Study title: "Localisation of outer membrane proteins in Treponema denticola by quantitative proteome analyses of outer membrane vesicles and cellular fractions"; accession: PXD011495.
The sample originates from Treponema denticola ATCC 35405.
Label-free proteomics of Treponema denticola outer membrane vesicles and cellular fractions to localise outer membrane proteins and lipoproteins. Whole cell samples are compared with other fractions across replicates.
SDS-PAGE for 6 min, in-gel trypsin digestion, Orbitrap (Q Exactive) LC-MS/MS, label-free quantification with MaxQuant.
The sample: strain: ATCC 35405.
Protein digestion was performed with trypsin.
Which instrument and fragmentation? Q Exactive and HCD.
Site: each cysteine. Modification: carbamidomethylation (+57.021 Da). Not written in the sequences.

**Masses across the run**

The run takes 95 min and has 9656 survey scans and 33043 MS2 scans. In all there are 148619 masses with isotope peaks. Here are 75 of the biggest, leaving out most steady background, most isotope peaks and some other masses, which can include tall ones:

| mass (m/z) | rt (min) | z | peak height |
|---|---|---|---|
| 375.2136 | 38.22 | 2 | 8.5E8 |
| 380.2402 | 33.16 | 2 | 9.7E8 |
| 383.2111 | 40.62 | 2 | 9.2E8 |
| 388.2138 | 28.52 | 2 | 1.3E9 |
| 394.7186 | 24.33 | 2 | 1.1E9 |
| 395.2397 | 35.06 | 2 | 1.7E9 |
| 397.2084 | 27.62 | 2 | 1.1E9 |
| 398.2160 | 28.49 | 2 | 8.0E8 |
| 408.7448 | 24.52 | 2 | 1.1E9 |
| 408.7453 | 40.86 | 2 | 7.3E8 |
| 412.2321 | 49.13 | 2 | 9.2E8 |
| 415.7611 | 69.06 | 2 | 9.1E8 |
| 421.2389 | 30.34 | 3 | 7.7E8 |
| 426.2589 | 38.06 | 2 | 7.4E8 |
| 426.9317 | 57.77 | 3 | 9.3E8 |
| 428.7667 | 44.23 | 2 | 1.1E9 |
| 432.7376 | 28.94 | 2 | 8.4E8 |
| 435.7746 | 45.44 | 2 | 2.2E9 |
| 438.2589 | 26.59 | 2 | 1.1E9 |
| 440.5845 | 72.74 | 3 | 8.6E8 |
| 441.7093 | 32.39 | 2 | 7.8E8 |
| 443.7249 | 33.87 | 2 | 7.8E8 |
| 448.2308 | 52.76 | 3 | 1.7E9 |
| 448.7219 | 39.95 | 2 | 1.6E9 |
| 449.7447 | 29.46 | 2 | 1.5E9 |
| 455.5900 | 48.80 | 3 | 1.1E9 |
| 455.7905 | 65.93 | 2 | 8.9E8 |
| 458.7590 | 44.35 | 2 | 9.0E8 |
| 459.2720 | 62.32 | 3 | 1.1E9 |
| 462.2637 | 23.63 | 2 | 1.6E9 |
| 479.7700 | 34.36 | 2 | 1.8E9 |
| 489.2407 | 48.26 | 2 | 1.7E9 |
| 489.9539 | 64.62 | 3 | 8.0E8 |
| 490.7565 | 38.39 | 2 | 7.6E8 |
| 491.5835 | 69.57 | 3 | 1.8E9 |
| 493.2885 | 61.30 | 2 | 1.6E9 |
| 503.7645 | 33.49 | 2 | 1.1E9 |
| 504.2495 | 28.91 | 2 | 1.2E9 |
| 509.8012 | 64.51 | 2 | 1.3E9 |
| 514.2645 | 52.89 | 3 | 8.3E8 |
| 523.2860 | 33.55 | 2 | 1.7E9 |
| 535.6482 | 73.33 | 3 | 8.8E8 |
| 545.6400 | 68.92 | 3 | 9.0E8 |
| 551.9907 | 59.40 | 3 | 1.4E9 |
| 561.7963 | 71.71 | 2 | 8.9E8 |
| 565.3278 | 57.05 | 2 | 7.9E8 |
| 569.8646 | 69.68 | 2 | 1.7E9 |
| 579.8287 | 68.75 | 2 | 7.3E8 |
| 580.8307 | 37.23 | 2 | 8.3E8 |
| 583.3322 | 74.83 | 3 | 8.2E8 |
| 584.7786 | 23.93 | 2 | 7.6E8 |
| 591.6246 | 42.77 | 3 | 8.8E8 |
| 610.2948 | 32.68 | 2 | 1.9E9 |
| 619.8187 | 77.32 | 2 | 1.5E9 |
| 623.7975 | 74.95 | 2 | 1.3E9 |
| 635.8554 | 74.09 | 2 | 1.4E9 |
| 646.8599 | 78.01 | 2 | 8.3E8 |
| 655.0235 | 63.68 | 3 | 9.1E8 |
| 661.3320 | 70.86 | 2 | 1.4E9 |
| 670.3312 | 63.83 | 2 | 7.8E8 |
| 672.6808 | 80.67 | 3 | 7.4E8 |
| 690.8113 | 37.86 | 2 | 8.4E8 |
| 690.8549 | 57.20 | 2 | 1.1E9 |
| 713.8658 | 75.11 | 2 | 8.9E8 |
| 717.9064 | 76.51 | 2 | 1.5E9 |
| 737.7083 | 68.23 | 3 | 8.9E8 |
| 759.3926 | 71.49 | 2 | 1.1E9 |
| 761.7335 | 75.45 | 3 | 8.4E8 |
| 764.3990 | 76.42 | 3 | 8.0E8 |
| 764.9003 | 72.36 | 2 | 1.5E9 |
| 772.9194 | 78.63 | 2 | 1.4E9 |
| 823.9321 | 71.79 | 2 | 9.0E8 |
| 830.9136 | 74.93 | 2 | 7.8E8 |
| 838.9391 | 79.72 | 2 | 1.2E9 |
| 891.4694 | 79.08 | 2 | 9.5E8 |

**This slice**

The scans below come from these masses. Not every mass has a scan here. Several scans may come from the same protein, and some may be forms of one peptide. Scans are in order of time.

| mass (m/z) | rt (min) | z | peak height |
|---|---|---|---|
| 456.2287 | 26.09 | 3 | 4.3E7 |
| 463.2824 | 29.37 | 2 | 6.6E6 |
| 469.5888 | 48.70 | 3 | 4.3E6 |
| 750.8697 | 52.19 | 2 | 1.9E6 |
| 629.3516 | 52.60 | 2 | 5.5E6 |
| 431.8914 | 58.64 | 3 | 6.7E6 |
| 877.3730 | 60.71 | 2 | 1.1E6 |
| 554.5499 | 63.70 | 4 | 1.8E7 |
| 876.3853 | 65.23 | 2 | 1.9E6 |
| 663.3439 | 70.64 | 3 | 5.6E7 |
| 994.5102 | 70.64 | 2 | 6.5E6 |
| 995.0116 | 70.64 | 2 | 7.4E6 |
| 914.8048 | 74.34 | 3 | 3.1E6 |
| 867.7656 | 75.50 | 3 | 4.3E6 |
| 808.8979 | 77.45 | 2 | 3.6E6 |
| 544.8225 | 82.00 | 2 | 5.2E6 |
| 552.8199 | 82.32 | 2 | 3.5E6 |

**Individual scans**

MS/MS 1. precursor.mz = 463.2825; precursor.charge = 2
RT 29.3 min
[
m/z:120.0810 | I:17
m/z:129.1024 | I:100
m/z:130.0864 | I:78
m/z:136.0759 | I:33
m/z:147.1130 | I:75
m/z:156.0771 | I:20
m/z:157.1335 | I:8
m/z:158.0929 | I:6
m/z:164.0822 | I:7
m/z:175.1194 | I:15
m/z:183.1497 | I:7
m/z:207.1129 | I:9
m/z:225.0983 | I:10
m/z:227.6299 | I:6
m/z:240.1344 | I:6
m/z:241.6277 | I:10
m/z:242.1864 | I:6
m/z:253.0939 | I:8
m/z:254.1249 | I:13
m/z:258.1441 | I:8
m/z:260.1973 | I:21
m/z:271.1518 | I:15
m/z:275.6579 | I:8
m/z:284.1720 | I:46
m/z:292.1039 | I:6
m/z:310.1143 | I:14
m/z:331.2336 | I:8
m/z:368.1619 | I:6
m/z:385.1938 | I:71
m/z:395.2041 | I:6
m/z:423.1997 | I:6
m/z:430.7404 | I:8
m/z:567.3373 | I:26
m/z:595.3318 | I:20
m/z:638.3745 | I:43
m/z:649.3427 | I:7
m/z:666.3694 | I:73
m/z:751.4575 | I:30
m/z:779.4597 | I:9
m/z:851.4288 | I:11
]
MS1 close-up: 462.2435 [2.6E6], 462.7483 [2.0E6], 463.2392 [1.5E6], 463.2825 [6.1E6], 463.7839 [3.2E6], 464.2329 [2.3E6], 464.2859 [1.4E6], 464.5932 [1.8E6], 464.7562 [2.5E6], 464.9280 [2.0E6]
Candidate: NRNPIALK
Confidence: almost certain
From: TPR domain protein (TDE_1264, Q73N91)
Peak labels:
147.11 y1
260.20 y2
331.23 y3
271.15 b2
385.19 b3
241.63 b4^2
595.33 b5
666.37 b6
779.46 b7
129.10 y1-H2O
130.09 y1-NH3
242.19 y2-H2O
254.12 b2-NH3
649.34 b6-NH3
567.34 a5
638.37 a6
751.46 a7

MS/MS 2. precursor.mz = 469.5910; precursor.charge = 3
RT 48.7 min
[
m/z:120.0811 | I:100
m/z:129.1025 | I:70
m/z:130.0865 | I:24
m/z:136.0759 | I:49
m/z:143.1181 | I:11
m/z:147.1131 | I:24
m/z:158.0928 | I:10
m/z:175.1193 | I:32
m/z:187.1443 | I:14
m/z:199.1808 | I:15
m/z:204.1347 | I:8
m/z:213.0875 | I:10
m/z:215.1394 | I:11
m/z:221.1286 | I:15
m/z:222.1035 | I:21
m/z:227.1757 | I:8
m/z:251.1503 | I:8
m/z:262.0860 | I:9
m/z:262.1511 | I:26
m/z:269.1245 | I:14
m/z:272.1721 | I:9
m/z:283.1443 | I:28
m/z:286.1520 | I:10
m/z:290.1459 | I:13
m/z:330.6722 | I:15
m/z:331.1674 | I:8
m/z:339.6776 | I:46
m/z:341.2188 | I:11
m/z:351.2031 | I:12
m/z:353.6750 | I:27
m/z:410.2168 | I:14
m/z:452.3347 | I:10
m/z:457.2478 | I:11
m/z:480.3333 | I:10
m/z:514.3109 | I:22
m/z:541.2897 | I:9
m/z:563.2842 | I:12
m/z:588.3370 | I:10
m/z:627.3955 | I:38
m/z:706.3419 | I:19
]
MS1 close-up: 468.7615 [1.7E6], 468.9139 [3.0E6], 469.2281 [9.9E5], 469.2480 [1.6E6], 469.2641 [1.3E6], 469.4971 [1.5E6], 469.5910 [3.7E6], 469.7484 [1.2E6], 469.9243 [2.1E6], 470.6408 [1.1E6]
Candidate: ERPWHLLEQAK
Confidence: highly likely
From: TPR domain protein (TDE_1264, Q73N91)
Peak labels:
147.11 y1
588.34 y5
286.15 b2
706.34 b5
353.68 b5^2
410.22 b6^2
129.10 y1-H2O
130.09 y1-NH3
269.12 b2-NH3

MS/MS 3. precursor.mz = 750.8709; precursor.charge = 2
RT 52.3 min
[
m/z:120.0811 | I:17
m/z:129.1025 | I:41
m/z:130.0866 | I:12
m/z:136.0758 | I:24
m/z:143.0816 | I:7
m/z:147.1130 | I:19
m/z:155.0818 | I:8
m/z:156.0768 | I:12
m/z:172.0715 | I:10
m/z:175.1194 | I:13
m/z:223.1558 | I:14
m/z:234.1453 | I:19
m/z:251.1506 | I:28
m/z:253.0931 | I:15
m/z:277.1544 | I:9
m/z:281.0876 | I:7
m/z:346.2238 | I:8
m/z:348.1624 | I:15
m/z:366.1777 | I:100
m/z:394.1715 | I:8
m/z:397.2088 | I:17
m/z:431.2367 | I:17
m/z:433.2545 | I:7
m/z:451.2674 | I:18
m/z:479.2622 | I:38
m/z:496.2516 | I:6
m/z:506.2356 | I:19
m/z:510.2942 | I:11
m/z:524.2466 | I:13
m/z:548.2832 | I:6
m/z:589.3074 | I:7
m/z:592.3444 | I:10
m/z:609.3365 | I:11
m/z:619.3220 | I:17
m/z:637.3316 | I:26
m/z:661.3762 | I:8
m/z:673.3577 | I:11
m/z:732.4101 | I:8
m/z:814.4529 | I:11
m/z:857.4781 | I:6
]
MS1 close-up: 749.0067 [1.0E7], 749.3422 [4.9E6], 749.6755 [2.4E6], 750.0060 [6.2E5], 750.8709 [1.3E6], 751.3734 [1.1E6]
Candidate: NGNTEQALYLYSK
Confidence: almost certain
From: TPR domain protein (TDE_1264, Q73N91)
Peak labels:
147.11 y1
234.15 y2
397.21 y3
510.29 y4
673.36 y5
857.48 y7
172.07 b2
129.10 y1-H2O
130.09 y1-NH3
136.08 Y immonium

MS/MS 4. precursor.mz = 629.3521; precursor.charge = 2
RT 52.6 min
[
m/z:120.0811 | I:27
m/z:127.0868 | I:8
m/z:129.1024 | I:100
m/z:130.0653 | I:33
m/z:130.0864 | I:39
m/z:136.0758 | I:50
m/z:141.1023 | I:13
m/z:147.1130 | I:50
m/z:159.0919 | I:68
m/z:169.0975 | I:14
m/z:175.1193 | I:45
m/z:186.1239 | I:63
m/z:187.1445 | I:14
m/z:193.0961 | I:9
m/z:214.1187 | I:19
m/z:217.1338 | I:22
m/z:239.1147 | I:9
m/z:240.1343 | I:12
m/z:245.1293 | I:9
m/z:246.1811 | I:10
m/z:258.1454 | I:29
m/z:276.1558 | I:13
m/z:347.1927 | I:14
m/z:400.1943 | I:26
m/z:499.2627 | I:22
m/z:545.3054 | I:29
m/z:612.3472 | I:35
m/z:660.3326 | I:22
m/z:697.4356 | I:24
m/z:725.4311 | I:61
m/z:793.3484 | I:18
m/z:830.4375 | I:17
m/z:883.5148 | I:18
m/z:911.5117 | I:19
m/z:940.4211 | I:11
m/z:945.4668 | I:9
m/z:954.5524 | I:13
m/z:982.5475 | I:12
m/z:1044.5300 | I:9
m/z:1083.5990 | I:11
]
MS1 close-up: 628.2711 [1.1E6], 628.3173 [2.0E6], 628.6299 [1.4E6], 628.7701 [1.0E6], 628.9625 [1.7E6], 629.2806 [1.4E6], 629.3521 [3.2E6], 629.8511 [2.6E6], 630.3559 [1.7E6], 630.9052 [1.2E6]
Candidate: RQDVILWAEK
Confidence: almost certain
From: TPR domain protein (TDE_1264, Q73N91)
Peak labels:
147.11 y1
276.16 y2
347.19 y3
400.19 b3
499.26 b4
612.35 b5
725.43 b6
911.51 b7
982.55 b8
129.10 y1-H2O
130.09 y1-NH3
258.15 y2-H2O
697.44 a6
883.51 a7
954.55 a8
159.09 W immonium

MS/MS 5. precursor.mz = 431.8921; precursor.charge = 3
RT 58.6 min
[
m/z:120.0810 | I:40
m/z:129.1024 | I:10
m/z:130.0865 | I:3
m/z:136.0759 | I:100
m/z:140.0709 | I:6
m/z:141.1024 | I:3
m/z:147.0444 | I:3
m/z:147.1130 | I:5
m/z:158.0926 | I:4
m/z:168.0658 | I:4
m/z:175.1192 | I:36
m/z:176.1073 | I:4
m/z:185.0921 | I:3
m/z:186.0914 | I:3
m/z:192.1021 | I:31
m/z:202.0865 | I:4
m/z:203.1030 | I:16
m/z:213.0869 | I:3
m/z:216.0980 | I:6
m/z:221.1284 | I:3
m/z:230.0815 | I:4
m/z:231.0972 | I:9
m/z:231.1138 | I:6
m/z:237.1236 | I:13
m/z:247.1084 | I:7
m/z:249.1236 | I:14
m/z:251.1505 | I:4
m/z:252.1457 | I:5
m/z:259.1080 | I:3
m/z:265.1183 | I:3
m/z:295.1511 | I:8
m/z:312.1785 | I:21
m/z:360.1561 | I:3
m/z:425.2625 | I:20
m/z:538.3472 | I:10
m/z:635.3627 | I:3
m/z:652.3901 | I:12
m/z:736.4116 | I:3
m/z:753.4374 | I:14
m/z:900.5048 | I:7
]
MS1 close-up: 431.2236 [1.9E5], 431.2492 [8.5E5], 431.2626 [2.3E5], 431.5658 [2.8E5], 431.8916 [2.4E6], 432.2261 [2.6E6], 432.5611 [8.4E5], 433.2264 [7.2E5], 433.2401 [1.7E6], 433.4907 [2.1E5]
Candidate: YTEFTNLLHR
Confidence: almost certain
From: TPR domain protein (TDE_1264, Q73N91)
Peak labels:
175.12 y1
312.18 y2
425.26 y3
538.35 y4
652.39 y5
753.44 y6
900.50 y7
265.12 b2
158.09 y1-NH3
295.15 y2-NH3
635.36 y5-NH3
736.41 y6-NH3
247.11 b2-H2O
237.12 a2
203.10 int(TE-CO)
213.09 int(TE-H2O)
216.10 int(TN)
221.13 int(FT-CO)
231.10 int(TE)
231.11 int(FT-H2O)
249.12 int(FT)
251.15 int(LH)
120.08 F immonium
136.08 Y immonium

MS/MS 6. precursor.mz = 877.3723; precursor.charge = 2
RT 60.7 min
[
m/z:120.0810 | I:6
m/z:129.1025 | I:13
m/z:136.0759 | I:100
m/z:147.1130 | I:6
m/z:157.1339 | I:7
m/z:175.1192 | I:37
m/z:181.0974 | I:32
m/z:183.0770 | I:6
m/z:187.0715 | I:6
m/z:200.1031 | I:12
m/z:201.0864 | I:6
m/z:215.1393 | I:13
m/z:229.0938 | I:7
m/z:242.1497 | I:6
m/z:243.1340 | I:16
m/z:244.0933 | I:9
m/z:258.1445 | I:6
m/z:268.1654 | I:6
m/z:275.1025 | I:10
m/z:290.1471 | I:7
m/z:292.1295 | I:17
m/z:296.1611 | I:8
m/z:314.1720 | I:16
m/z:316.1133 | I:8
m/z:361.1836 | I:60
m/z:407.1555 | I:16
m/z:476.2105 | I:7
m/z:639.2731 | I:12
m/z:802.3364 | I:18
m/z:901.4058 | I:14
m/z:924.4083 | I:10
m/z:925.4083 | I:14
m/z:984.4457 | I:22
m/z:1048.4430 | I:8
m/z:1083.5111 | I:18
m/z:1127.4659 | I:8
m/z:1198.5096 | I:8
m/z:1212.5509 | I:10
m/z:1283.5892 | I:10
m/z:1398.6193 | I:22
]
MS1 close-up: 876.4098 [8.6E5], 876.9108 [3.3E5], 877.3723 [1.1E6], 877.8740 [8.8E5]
Candidate: YQDAEVM(ox)VYYDGER
Confidence: almost certain
From: Uncharacterized protein (TDE_0843, Q73PF6)
Peak labels:
175.12 y1
361.18 y3
476.21 y4
639.27 y5
802.34 y6
901.41 y7
1048.44 y8
292.13 b2
407.16 b3
984.45 y8-CH4SO
1083.51 y9-CH4SO
1212.55 y10-CH4SO
1283.59 y11-CH4SO
1398.62 y12-CH4SO
275.10 b2-NH3
183.08 int(AE-H2O)
187.07 int(DA)
201.09 int(AE)
244.09 int(QD)
316.11 int(DAE)
136.08 Y immonium

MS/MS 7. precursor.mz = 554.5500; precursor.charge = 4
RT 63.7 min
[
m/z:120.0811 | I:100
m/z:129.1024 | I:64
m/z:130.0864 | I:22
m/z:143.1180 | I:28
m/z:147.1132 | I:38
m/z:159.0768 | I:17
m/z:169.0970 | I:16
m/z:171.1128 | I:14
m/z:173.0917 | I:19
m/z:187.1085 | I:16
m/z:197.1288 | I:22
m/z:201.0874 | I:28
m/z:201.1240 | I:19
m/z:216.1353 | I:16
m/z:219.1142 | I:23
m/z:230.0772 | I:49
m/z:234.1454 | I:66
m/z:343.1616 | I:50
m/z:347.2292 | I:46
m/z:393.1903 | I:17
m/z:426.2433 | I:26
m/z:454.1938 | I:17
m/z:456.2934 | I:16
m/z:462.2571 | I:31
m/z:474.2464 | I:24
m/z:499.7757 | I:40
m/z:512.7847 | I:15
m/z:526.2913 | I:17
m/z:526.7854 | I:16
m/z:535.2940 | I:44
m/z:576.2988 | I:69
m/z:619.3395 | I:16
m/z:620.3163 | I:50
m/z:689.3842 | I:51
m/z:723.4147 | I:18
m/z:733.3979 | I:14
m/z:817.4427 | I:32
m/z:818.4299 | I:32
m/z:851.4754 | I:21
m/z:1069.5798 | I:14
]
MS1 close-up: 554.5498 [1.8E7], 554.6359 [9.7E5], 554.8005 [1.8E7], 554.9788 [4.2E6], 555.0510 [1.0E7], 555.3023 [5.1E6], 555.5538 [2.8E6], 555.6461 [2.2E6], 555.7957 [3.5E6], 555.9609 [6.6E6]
Candidate: VKHGSTIQFAVSAAEINDLSK
Confidence: almost certain
From: Uncharacterized protein (TDE_0843, Q73PF6)
Peak labels:
147.11 y1
234.15 y2
347.23 y3
462.26 y4
576.30 y5
689.38 y6
818.43 y7
723.41 b7
851.48 b8
426.24 b8^2
499.78 b9^2
1069.58 b10
535.29 b10^2
129.10 y1-H2O
130.09 y1-NH3
216.14 y2-H2O
526.29 b10-H2O^2
526.79 b10-NH3^2
619.34 b12-H2O^2
143.12 int(AV-CO)
159.08 int(SA)
169.10 int(VS-H2O)
171.11 int(AV)
173.09 int(AE-CO)
187.11 int(VS)
201.09 int(AE)
201.12 int(LS)
219.11 int(FA)
230.08 int(ND)
343.16 int(IND)
120.08 F immonium

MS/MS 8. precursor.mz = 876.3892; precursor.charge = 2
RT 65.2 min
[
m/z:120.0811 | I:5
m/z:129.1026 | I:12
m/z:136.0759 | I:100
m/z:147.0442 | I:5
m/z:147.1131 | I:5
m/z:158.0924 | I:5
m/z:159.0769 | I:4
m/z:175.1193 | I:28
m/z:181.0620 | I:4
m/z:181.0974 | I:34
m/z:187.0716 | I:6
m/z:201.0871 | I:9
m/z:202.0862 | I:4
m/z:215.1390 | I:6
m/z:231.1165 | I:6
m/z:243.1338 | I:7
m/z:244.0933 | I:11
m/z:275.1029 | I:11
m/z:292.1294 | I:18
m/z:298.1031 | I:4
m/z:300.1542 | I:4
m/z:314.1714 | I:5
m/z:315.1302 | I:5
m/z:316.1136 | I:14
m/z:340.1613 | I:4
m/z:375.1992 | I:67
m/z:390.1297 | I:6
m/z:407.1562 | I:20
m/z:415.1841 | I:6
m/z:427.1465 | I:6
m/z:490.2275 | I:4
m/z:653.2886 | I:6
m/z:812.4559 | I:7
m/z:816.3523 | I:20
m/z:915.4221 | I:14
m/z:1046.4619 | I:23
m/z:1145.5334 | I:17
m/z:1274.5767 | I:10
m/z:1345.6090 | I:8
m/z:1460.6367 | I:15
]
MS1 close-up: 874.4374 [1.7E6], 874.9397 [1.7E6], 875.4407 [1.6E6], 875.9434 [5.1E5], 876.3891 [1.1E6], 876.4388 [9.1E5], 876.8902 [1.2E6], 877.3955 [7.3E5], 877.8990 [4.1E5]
Relative to scan 6, this peptide measures about 1.97 Da lighter. The peaks in common include scan 6's b2, b3 and y1. Shifted by that mass: scan 6's y8 to 1046.46.
Candidate: YQDAEVMVYYDGE(me)R
Confidence: highly likely
From: Uncharacterized protein (TDE_0843, Q73PF6)
Peak labels:
175.12 y1
375.20 y3
490.23 y4
653.29 y5
816.35 y6
915.42 y7
1046.46 y8
1145.53 y9
1274.58 y10
1345.61 y11
1460.64 y12
292.13 b2
407.16 b3
158.09 y1-NH3
275.10 b2-NH3
390.13 b3-NH3
159.08 int(DA-CO)
187.07 int(DA)
201.09 int(AE)
231.12 int(VM)
244.09 int(QD)
298.10 int(DAE-H2O)
300.15 int(AEV)
315.13 int(QDA)
316.11 int(DAE)
415.18 int(DAEV)
136.08 Y immonium

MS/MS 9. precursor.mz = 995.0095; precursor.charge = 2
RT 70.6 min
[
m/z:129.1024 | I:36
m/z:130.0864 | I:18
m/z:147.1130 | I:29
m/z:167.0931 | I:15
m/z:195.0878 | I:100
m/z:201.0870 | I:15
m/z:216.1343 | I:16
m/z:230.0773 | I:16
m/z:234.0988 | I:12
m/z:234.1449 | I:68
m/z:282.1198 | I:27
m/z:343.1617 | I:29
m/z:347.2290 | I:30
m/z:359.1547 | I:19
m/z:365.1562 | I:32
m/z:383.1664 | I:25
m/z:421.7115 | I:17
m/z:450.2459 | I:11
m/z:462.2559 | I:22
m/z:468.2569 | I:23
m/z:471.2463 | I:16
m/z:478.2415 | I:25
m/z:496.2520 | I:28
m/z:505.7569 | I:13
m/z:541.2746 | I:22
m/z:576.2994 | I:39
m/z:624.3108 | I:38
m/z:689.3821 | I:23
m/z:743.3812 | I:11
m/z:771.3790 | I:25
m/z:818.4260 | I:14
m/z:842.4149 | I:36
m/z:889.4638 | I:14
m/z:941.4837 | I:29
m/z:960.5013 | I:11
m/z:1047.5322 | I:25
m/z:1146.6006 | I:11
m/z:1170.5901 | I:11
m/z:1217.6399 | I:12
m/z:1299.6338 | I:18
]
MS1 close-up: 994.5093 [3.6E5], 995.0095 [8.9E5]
Candidate: HGSTIQFAVSAAEINDLSK at M+1
Confidence: almost certain
From: Uncharacterized protein (TDE_0843, Q73PF6)
Peak labels:
147.11 y1
234.14 y2
347.23 y3
462.26 y4
576.30 y5
689.38 y6
818.43 y7
889.46 y8
960.50 y9
1047.53 y10
1146.60 y11
1217.64 y12
195.09 b2
282.12 b3
383.17 b4
496.25 b5
624.31 b6
771.38 b7
842.41 b8
941.48 b9
471.25 b9^2
1170.59 b12
1299.63 b13
129.10 y1-H2O
130.09 y1-NH3
216.13 y2-H2O
365.16 b4-H2O
478.24 b5-H2O
505.76 b10-H2O^2
541.27 b11-H2O^2
167.09 a2
468.26 a5
743.38 a7
201.09 int(AE)
230.08 int(ND)
343.16 int(IND)
359.15 int(SAAE)

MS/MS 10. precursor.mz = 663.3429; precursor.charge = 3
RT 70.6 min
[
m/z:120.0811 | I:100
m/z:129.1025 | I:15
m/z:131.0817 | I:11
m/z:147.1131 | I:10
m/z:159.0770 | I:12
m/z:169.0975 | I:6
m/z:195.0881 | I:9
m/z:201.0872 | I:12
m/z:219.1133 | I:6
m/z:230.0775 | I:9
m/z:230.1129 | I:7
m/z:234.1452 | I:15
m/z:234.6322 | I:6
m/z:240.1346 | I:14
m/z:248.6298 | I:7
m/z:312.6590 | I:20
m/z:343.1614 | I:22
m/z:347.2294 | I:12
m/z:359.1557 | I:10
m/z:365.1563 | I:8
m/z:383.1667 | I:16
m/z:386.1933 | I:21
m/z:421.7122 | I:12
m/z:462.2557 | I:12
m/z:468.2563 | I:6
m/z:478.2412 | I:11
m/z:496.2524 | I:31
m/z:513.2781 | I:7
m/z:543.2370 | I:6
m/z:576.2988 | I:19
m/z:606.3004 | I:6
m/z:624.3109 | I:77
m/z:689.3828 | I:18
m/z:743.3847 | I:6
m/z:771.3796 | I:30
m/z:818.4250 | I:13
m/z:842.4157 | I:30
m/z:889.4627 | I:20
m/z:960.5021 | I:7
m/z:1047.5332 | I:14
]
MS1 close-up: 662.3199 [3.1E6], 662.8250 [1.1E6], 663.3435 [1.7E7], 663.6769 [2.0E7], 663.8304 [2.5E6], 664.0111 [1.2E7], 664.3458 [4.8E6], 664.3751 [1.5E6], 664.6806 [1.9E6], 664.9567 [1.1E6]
Against scan 7, the neutral mass is about 227.16 Da lighter. The peaks in common include scan 7's y1, y2, y3, y4, y5, y6 and y7. Shifted by that mass, divided by the ion's charge: scan 7's b7 to 496.25 (b5 here), b8 to 624.31 (b6 here), b8^2 to 312.66 (b6^2 here), b9^2 to 386.19 (b7^2 here), b10 to 842.42 (b8 here).
Candidate: HGSTIQFAVSAAEINDLSK
Confidence: almost certain
From: Uncharacterized protein (TDE_0843, Q73PF6)
Peak labels:
147.11 y1
234.15 y2
347.23 y3
462.26 y4
576.30 y5
689.38 y6
818.43 y7
889.46 y8
960.50 y9
1047.53 y10
195.09 b2
383.17 b4
496.25 b5
248.63 b5^2
624.31 b6
312.66 b6^2
771.38 b7
386.19 b7^2
842.42 b8
421.71 b8^2
129.10 y1-H2O
365.16 b4-H2O
478.24 b5-H2O
606.30 b6-H2O
468.26 a5
743.38 a7
131.08 int(SA-CO)
159.08 int(SA)
201.09 int(AE)
219.11 int(FA)
230.08 int(ND)
230.11 int(SAA)
343.16 int(IND)
359.16 int(SAAE)
120.08 F immonium

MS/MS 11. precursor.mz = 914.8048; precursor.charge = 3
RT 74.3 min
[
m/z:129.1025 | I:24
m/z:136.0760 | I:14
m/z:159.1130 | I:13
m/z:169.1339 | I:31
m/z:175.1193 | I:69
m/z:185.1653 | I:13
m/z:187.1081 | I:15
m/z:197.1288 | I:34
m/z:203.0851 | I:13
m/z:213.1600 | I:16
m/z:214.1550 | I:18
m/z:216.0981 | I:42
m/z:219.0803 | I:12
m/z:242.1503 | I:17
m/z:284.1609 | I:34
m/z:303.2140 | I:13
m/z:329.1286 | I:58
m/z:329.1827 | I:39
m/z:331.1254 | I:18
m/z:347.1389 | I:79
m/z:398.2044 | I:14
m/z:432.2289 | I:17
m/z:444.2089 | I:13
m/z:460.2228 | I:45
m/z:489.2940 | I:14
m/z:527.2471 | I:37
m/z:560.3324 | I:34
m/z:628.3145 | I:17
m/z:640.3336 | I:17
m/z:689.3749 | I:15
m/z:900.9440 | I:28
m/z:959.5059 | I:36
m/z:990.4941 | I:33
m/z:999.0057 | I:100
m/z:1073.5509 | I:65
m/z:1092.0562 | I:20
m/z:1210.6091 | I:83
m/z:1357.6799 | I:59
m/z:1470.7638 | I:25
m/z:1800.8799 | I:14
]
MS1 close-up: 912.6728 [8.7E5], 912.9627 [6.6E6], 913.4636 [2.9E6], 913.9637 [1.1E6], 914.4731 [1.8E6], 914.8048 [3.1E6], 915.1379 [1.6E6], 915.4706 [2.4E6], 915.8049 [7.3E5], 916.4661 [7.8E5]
Candidate: MSQLVSVPVSNELFHNGNVEAWKR at M+1
Confidence: almost certain
From: Uncharacterized protein (TDE_0843, Q73PF6)
Peak labels:
175.12 y1
303.21 y2
489.29 y3
560.33 y4
689.37 y5
959.51 y8
1073.55 y9
1210.61 y10
1357.68 y11
1470.76 y12
1800.88 y15
900.94 y15^2
999.01 y17^2
1092.06 y19^2
219.08 b2
347.14 b3
460.22 b4
990.49 y17-NH3^2
329.13 b3-H2O
628.31 b6-H2O
432.23 a4
159.11 int(VS-CO)
169.13 int(VP-CO)
185.17 int(LV-CO)
187.11 int(VS)
197.13 int(VP)
213.16 int(LV)
214.16 int(QL-CO)
216.10 int(SQ)
242.15 int(QL)
284.16 int(SVP)
329.18 int(SQL)
331.13 int(SNE)
398.20 int(PVSN)
444.21 int(SNEL)
527.25 int(PVSNE)
640.33 int(PVSNEL)

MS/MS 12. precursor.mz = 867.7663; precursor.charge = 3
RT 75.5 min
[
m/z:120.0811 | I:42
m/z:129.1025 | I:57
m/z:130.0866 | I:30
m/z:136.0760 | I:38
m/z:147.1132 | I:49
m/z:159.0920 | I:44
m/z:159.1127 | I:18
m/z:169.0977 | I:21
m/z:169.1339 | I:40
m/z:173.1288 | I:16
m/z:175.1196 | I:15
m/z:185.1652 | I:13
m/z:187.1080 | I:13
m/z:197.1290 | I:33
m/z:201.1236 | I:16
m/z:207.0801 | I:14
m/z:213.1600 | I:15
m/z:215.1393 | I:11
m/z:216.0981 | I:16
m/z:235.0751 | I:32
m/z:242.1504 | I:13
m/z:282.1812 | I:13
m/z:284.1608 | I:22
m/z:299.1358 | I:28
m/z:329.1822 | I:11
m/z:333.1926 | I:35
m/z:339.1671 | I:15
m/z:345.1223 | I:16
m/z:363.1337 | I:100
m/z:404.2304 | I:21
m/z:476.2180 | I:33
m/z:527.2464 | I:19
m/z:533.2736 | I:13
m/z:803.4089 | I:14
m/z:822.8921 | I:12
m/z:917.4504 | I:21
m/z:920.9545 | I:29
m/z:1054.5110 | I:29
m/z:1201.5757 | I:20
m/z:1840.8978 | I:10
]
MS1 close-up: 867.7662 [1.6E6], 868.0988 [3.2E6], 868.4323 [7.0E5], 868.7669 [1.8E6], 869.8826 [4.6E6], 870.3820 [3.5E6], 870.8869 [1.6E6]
Candidate: M(ox)SQLVSVPVSNELFHNGNVEAWK
Confidence: almost certain
From: Uncharacterized protein (TDE_0843, Q73PF6)
Peak labels:
147.11 y1
333.19 y2
404.23 y3
533.27 y4
803.41 y7
917.45 y8
1054.51 y9
1201.58 y10
822.89 y14^2
1840.90 y16
920.95 y16^2
235.08 b2
363.13 b3
476.22 b4
129.10 y1-H2O
130.09 y1-NH3
299.14 b3-CH4SO
345.12 b3-H2O
207.08 a2
159.11 int(VS-CO)
169.10 int(VS-H2O)
169.13 int(VP-CO)
185.17 int(LV-CO)
187.11 int(VS)
197.13 int(VP)
213.16 int(LV)
216.10 int(SQ)
242.15 int(QL)
284.16 int(SVP)
329.18 int(SQL)
527.25 int(PVSNE)
120.08 F immonium
159.09 W immonium

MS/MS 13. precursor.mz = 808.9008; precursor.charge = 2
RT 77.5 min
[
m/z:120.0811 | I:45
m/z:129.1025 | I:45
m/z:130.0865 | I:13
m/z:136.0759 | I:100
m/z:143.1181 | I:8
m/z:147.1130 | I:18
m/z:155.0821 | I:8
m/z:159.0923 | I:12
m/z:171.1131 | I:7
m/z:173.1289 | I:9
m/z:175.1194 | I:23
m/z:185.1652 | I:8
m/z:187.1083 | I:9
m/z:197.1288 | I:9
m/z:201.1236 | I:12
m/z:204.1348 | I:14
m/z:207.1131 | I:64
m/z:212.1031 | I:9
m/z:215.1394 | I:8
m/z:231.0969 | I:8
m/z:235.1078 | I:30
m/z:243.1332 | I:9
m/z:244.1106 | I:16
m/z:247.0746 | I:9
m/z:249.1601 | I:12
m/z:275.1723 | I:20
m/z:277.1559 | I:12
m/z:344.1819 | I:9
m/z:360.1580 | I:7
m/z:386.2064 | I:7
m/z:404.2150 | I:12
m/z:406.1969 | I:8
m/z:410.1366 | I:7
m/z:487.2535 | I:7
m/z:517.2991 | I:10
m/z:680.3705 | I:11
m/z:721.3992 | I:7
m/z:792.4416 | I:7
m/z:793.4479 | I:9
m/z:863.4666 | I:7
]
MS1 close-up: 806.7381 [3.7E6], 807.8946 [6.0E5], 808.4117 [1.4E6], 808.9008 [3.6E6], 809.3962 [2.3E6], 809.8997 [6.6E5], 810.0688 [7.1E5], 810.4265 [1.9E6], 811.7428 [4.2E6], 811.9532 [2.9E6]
Candidate: AYMDLTEIYLEAGK
Confidence: almost certain
From: TPR domain protein (TDE_1264, Q73N91)
Peak labels:
147.11 y1
204.13 y2
275.17 y3
404.22 y4
517.30 y5
793.45 y7
235.11 b2
129.10 y1-H2O
130.09 y1-NH3
187.11 y2-NH3
386.21 y4-H2O
207.11 a2
197.13 int(LT-H2O)
215.14 int(LT)
231.10 int(TE)
243.13 int(EI)
247.07 int(MD)
249.16 int(IY-CO)
277.16 int(IY)
344.18 int(LTE)
360.16 int(MDL)
406.20 int(EIY)
410.14 int(YMD)
136.08 Y immonium

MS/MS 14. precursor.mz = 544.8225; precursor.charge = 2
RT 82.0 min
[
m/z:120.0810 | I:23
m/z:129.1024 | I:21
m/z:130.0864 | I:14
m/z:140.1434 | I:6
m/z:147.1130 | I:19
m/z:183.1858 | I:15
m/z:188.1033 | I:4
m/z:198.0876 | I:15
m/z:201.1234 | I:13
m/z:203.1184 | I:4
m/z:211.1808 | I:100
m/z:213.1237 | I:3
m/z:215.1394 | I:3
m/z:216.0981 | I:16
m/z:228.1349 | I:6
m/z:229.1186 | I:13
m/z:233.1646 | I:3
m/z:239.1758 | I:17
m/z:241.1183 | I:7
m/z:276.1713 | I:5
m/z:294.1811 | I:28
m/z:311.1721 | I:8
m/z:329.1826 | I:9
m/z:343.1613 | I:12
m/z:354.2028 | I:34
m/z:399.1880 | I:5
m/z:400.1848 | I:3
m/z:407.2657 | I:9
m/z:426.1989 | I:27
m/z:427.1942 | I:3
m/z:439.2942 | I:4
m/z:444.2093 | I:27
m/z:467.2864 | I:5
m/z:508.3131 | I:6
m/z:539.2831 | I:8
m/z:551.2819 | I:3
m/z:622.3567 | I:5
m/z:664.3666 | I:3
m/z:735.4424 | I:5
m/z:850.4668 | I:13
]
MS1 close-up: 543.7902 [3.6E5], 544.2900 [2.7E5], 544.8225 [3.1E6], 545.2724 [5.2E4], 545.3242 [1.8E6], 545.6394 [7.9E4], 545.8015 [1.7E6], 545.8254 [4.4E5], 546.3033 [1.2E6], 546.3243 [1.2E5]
Candidate: (+26)-IVDINTLFK
Confidence: highly likely
From: Uncharacterized protein (TDE_0843, Q73PF6)
Peak labels:
147.11 y1
294.18 y2
407.27 y3
508.31 y4
622.36 y5
735.44 y6
850.47 y7
239.18 b2
354.20 b3
467.29 b4
129.10 y1-H2O
130.09 y1-NH3
276.17 y2-H2O
664.37 b6-H2O
211.18 a2
439.29 a4
188.10 int(NT-CO)
198.09 int(NT-H2O)
201.12 int(DI-CO)
215.14 int(TL)
216.10 int(NT)
228.13 int(IN)
229.12 int(DI)
311.17 int(INT-H2O)
329.18 int(INT)
343.16 int(DIN)
444.21 int(DINT)
120.08 F immonium

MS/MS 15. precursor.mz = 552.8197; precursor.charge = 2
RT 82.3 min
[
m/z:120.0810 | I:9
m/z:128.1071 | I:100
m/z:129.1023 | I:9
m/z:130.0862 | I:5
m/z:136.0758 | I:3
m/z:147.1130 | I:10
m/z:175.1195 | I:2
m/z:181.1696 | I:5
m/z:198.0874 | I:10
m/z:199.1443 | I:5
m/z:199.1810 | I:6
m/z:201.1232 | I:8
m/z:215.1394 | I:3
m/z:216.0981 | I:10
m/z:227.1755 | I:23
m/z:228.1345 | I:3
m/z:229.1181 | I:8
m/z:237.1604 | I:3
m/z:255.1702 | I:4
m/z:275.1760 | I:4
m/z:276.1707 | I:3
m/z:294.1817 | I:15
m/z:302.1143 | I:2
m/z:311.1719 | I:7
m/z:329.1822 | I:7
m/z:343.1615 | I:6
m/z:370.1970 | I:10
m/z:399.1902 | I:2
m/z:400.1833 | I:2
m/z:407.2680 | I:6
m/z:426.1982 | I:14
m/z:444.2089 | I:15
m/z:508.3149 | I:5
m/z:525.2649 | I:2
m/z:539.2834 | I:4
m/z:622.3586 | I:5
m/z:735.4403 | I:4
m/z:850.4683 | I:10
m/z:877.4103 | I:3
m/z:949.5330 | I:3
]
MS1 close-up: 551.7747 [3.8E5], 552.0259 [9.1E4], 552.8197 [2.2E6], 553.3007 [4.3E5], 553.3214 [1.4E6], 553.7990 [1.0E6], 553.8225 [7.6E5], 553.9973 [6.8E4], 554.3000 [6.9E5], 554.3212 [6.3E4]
Against scan 14, this peptide measures about 15.99 Da heavier. Shared peaks include scan 14's y1, y2, y3, y4, y5, y6 and y7. Shifted by that mass: that scan's b2 to 255.17, b3 to 370.20.
Candidate: (ac)-IVDINTLFK
Confidence: highly likely
From: Uncharacterized protein (TDE_0843, Q73PF6)
Peak labels:
147.11 y1
294.18 y2
407.27 y3
508.31 y4
622.36 y5
735.44 y6
850.47 y7
949.53 y8
255.17 b2
370.20 b3
129.10 y1-H2O
130.09 y1-NH3
276.17 y2-H2O
237.16 b2-H2O
128.11 a1
227.18 a2
198.09 int(NT-H2O)
201.12 int(DI-CO)
215.14 int(TL)
216.10 int(NT)
228.13 int(IN)
229.12 int(DI)
311.17 int(INT-H2O)
329.18 int(INT)
343.16 int(DIN)
444.21 int(DINT)
120.08 F immonium

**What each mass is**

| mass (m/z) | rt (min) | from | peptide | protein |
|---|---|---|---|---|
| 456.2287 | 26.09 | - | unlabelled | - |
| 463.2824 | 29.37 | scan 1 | NRNPIALK | TPR domain protein (Q73N91) |
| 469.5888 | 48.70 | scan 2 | ERPWHLLEQAK | TPR domain protein (Q73N91) |
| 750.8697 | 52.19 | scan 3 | NGNTEQALYLYSK | TPR domain protein (Q73N91) |
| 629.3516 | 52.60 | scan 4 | RQDVILWAEK | TPR domain protein (Q73N91) |
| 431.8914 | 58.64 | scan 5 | YTEFTNLLHR | TPR domain protein (Q73N91) |
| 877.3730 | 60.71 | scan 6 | YQDAEVM(ox)VYYDGER | Uncharacterized protein (Q73PF6) |
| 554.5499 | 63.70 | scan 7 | VKHGSTIQFAVSAAEINDLSK | Uncharacterized protein (Q73PF6) |
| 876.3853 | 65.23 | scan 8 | YQDAEVMVYYDGE(me)R | Uncharacterized protein (Q73PF6) |
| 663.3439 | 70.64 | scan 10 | HGSTIQFAVSAAEINDLSK | Uncharacterized protein (Q73PF6) |
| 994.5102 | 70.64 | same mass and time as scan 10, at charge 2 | HGSTIQFAVSAAEINDLSK | Uncharacterized protein (Q73PF6) |
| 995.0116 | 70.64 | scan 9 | HGSTIQFAVSAAEINDLSK at M+1 | Uncharacterized protein (Q73PF6) |
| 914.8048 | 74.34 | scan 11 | MSQLVSVPVSNELFHNGNVEAWKR at M+1 | Uncharacterized protein (Q73PF6) |
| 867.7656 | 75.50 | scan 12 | M(ox)SQLVSVPVSNELFHNGNVEAWK | Uncharacterized protein (Q73PF6) |
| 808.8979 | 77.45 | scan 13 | AYMDLTEIYLEAGK | TPR domain protein (Q73N91) |
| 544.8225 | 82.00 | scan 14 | (+26)-IVDINTLFK | Uncharacterized protein (Q73PF6) |
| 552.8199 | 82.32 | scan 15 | (ac)-IVDINTLFK | Uncharacterized protein (Q73PF6) |

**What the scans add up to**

- Scans 1, 2, 3, 4, 5 and 13: 6 peptides of TPR domain protein (TDE_1264, Q73N91). These scans cover residues 31-41, 244-265, 297-306, 310-319 and 336-348 of its 374 residues.
- Scans 6, 7, 8, 9, 10, 11, 12, 14 and 15: 6 peptides of Uncharacterized protein (TDE_0843, Q73PF6). These scans cover residues 235-258, 267-289 and 293-313 of its 341 residues.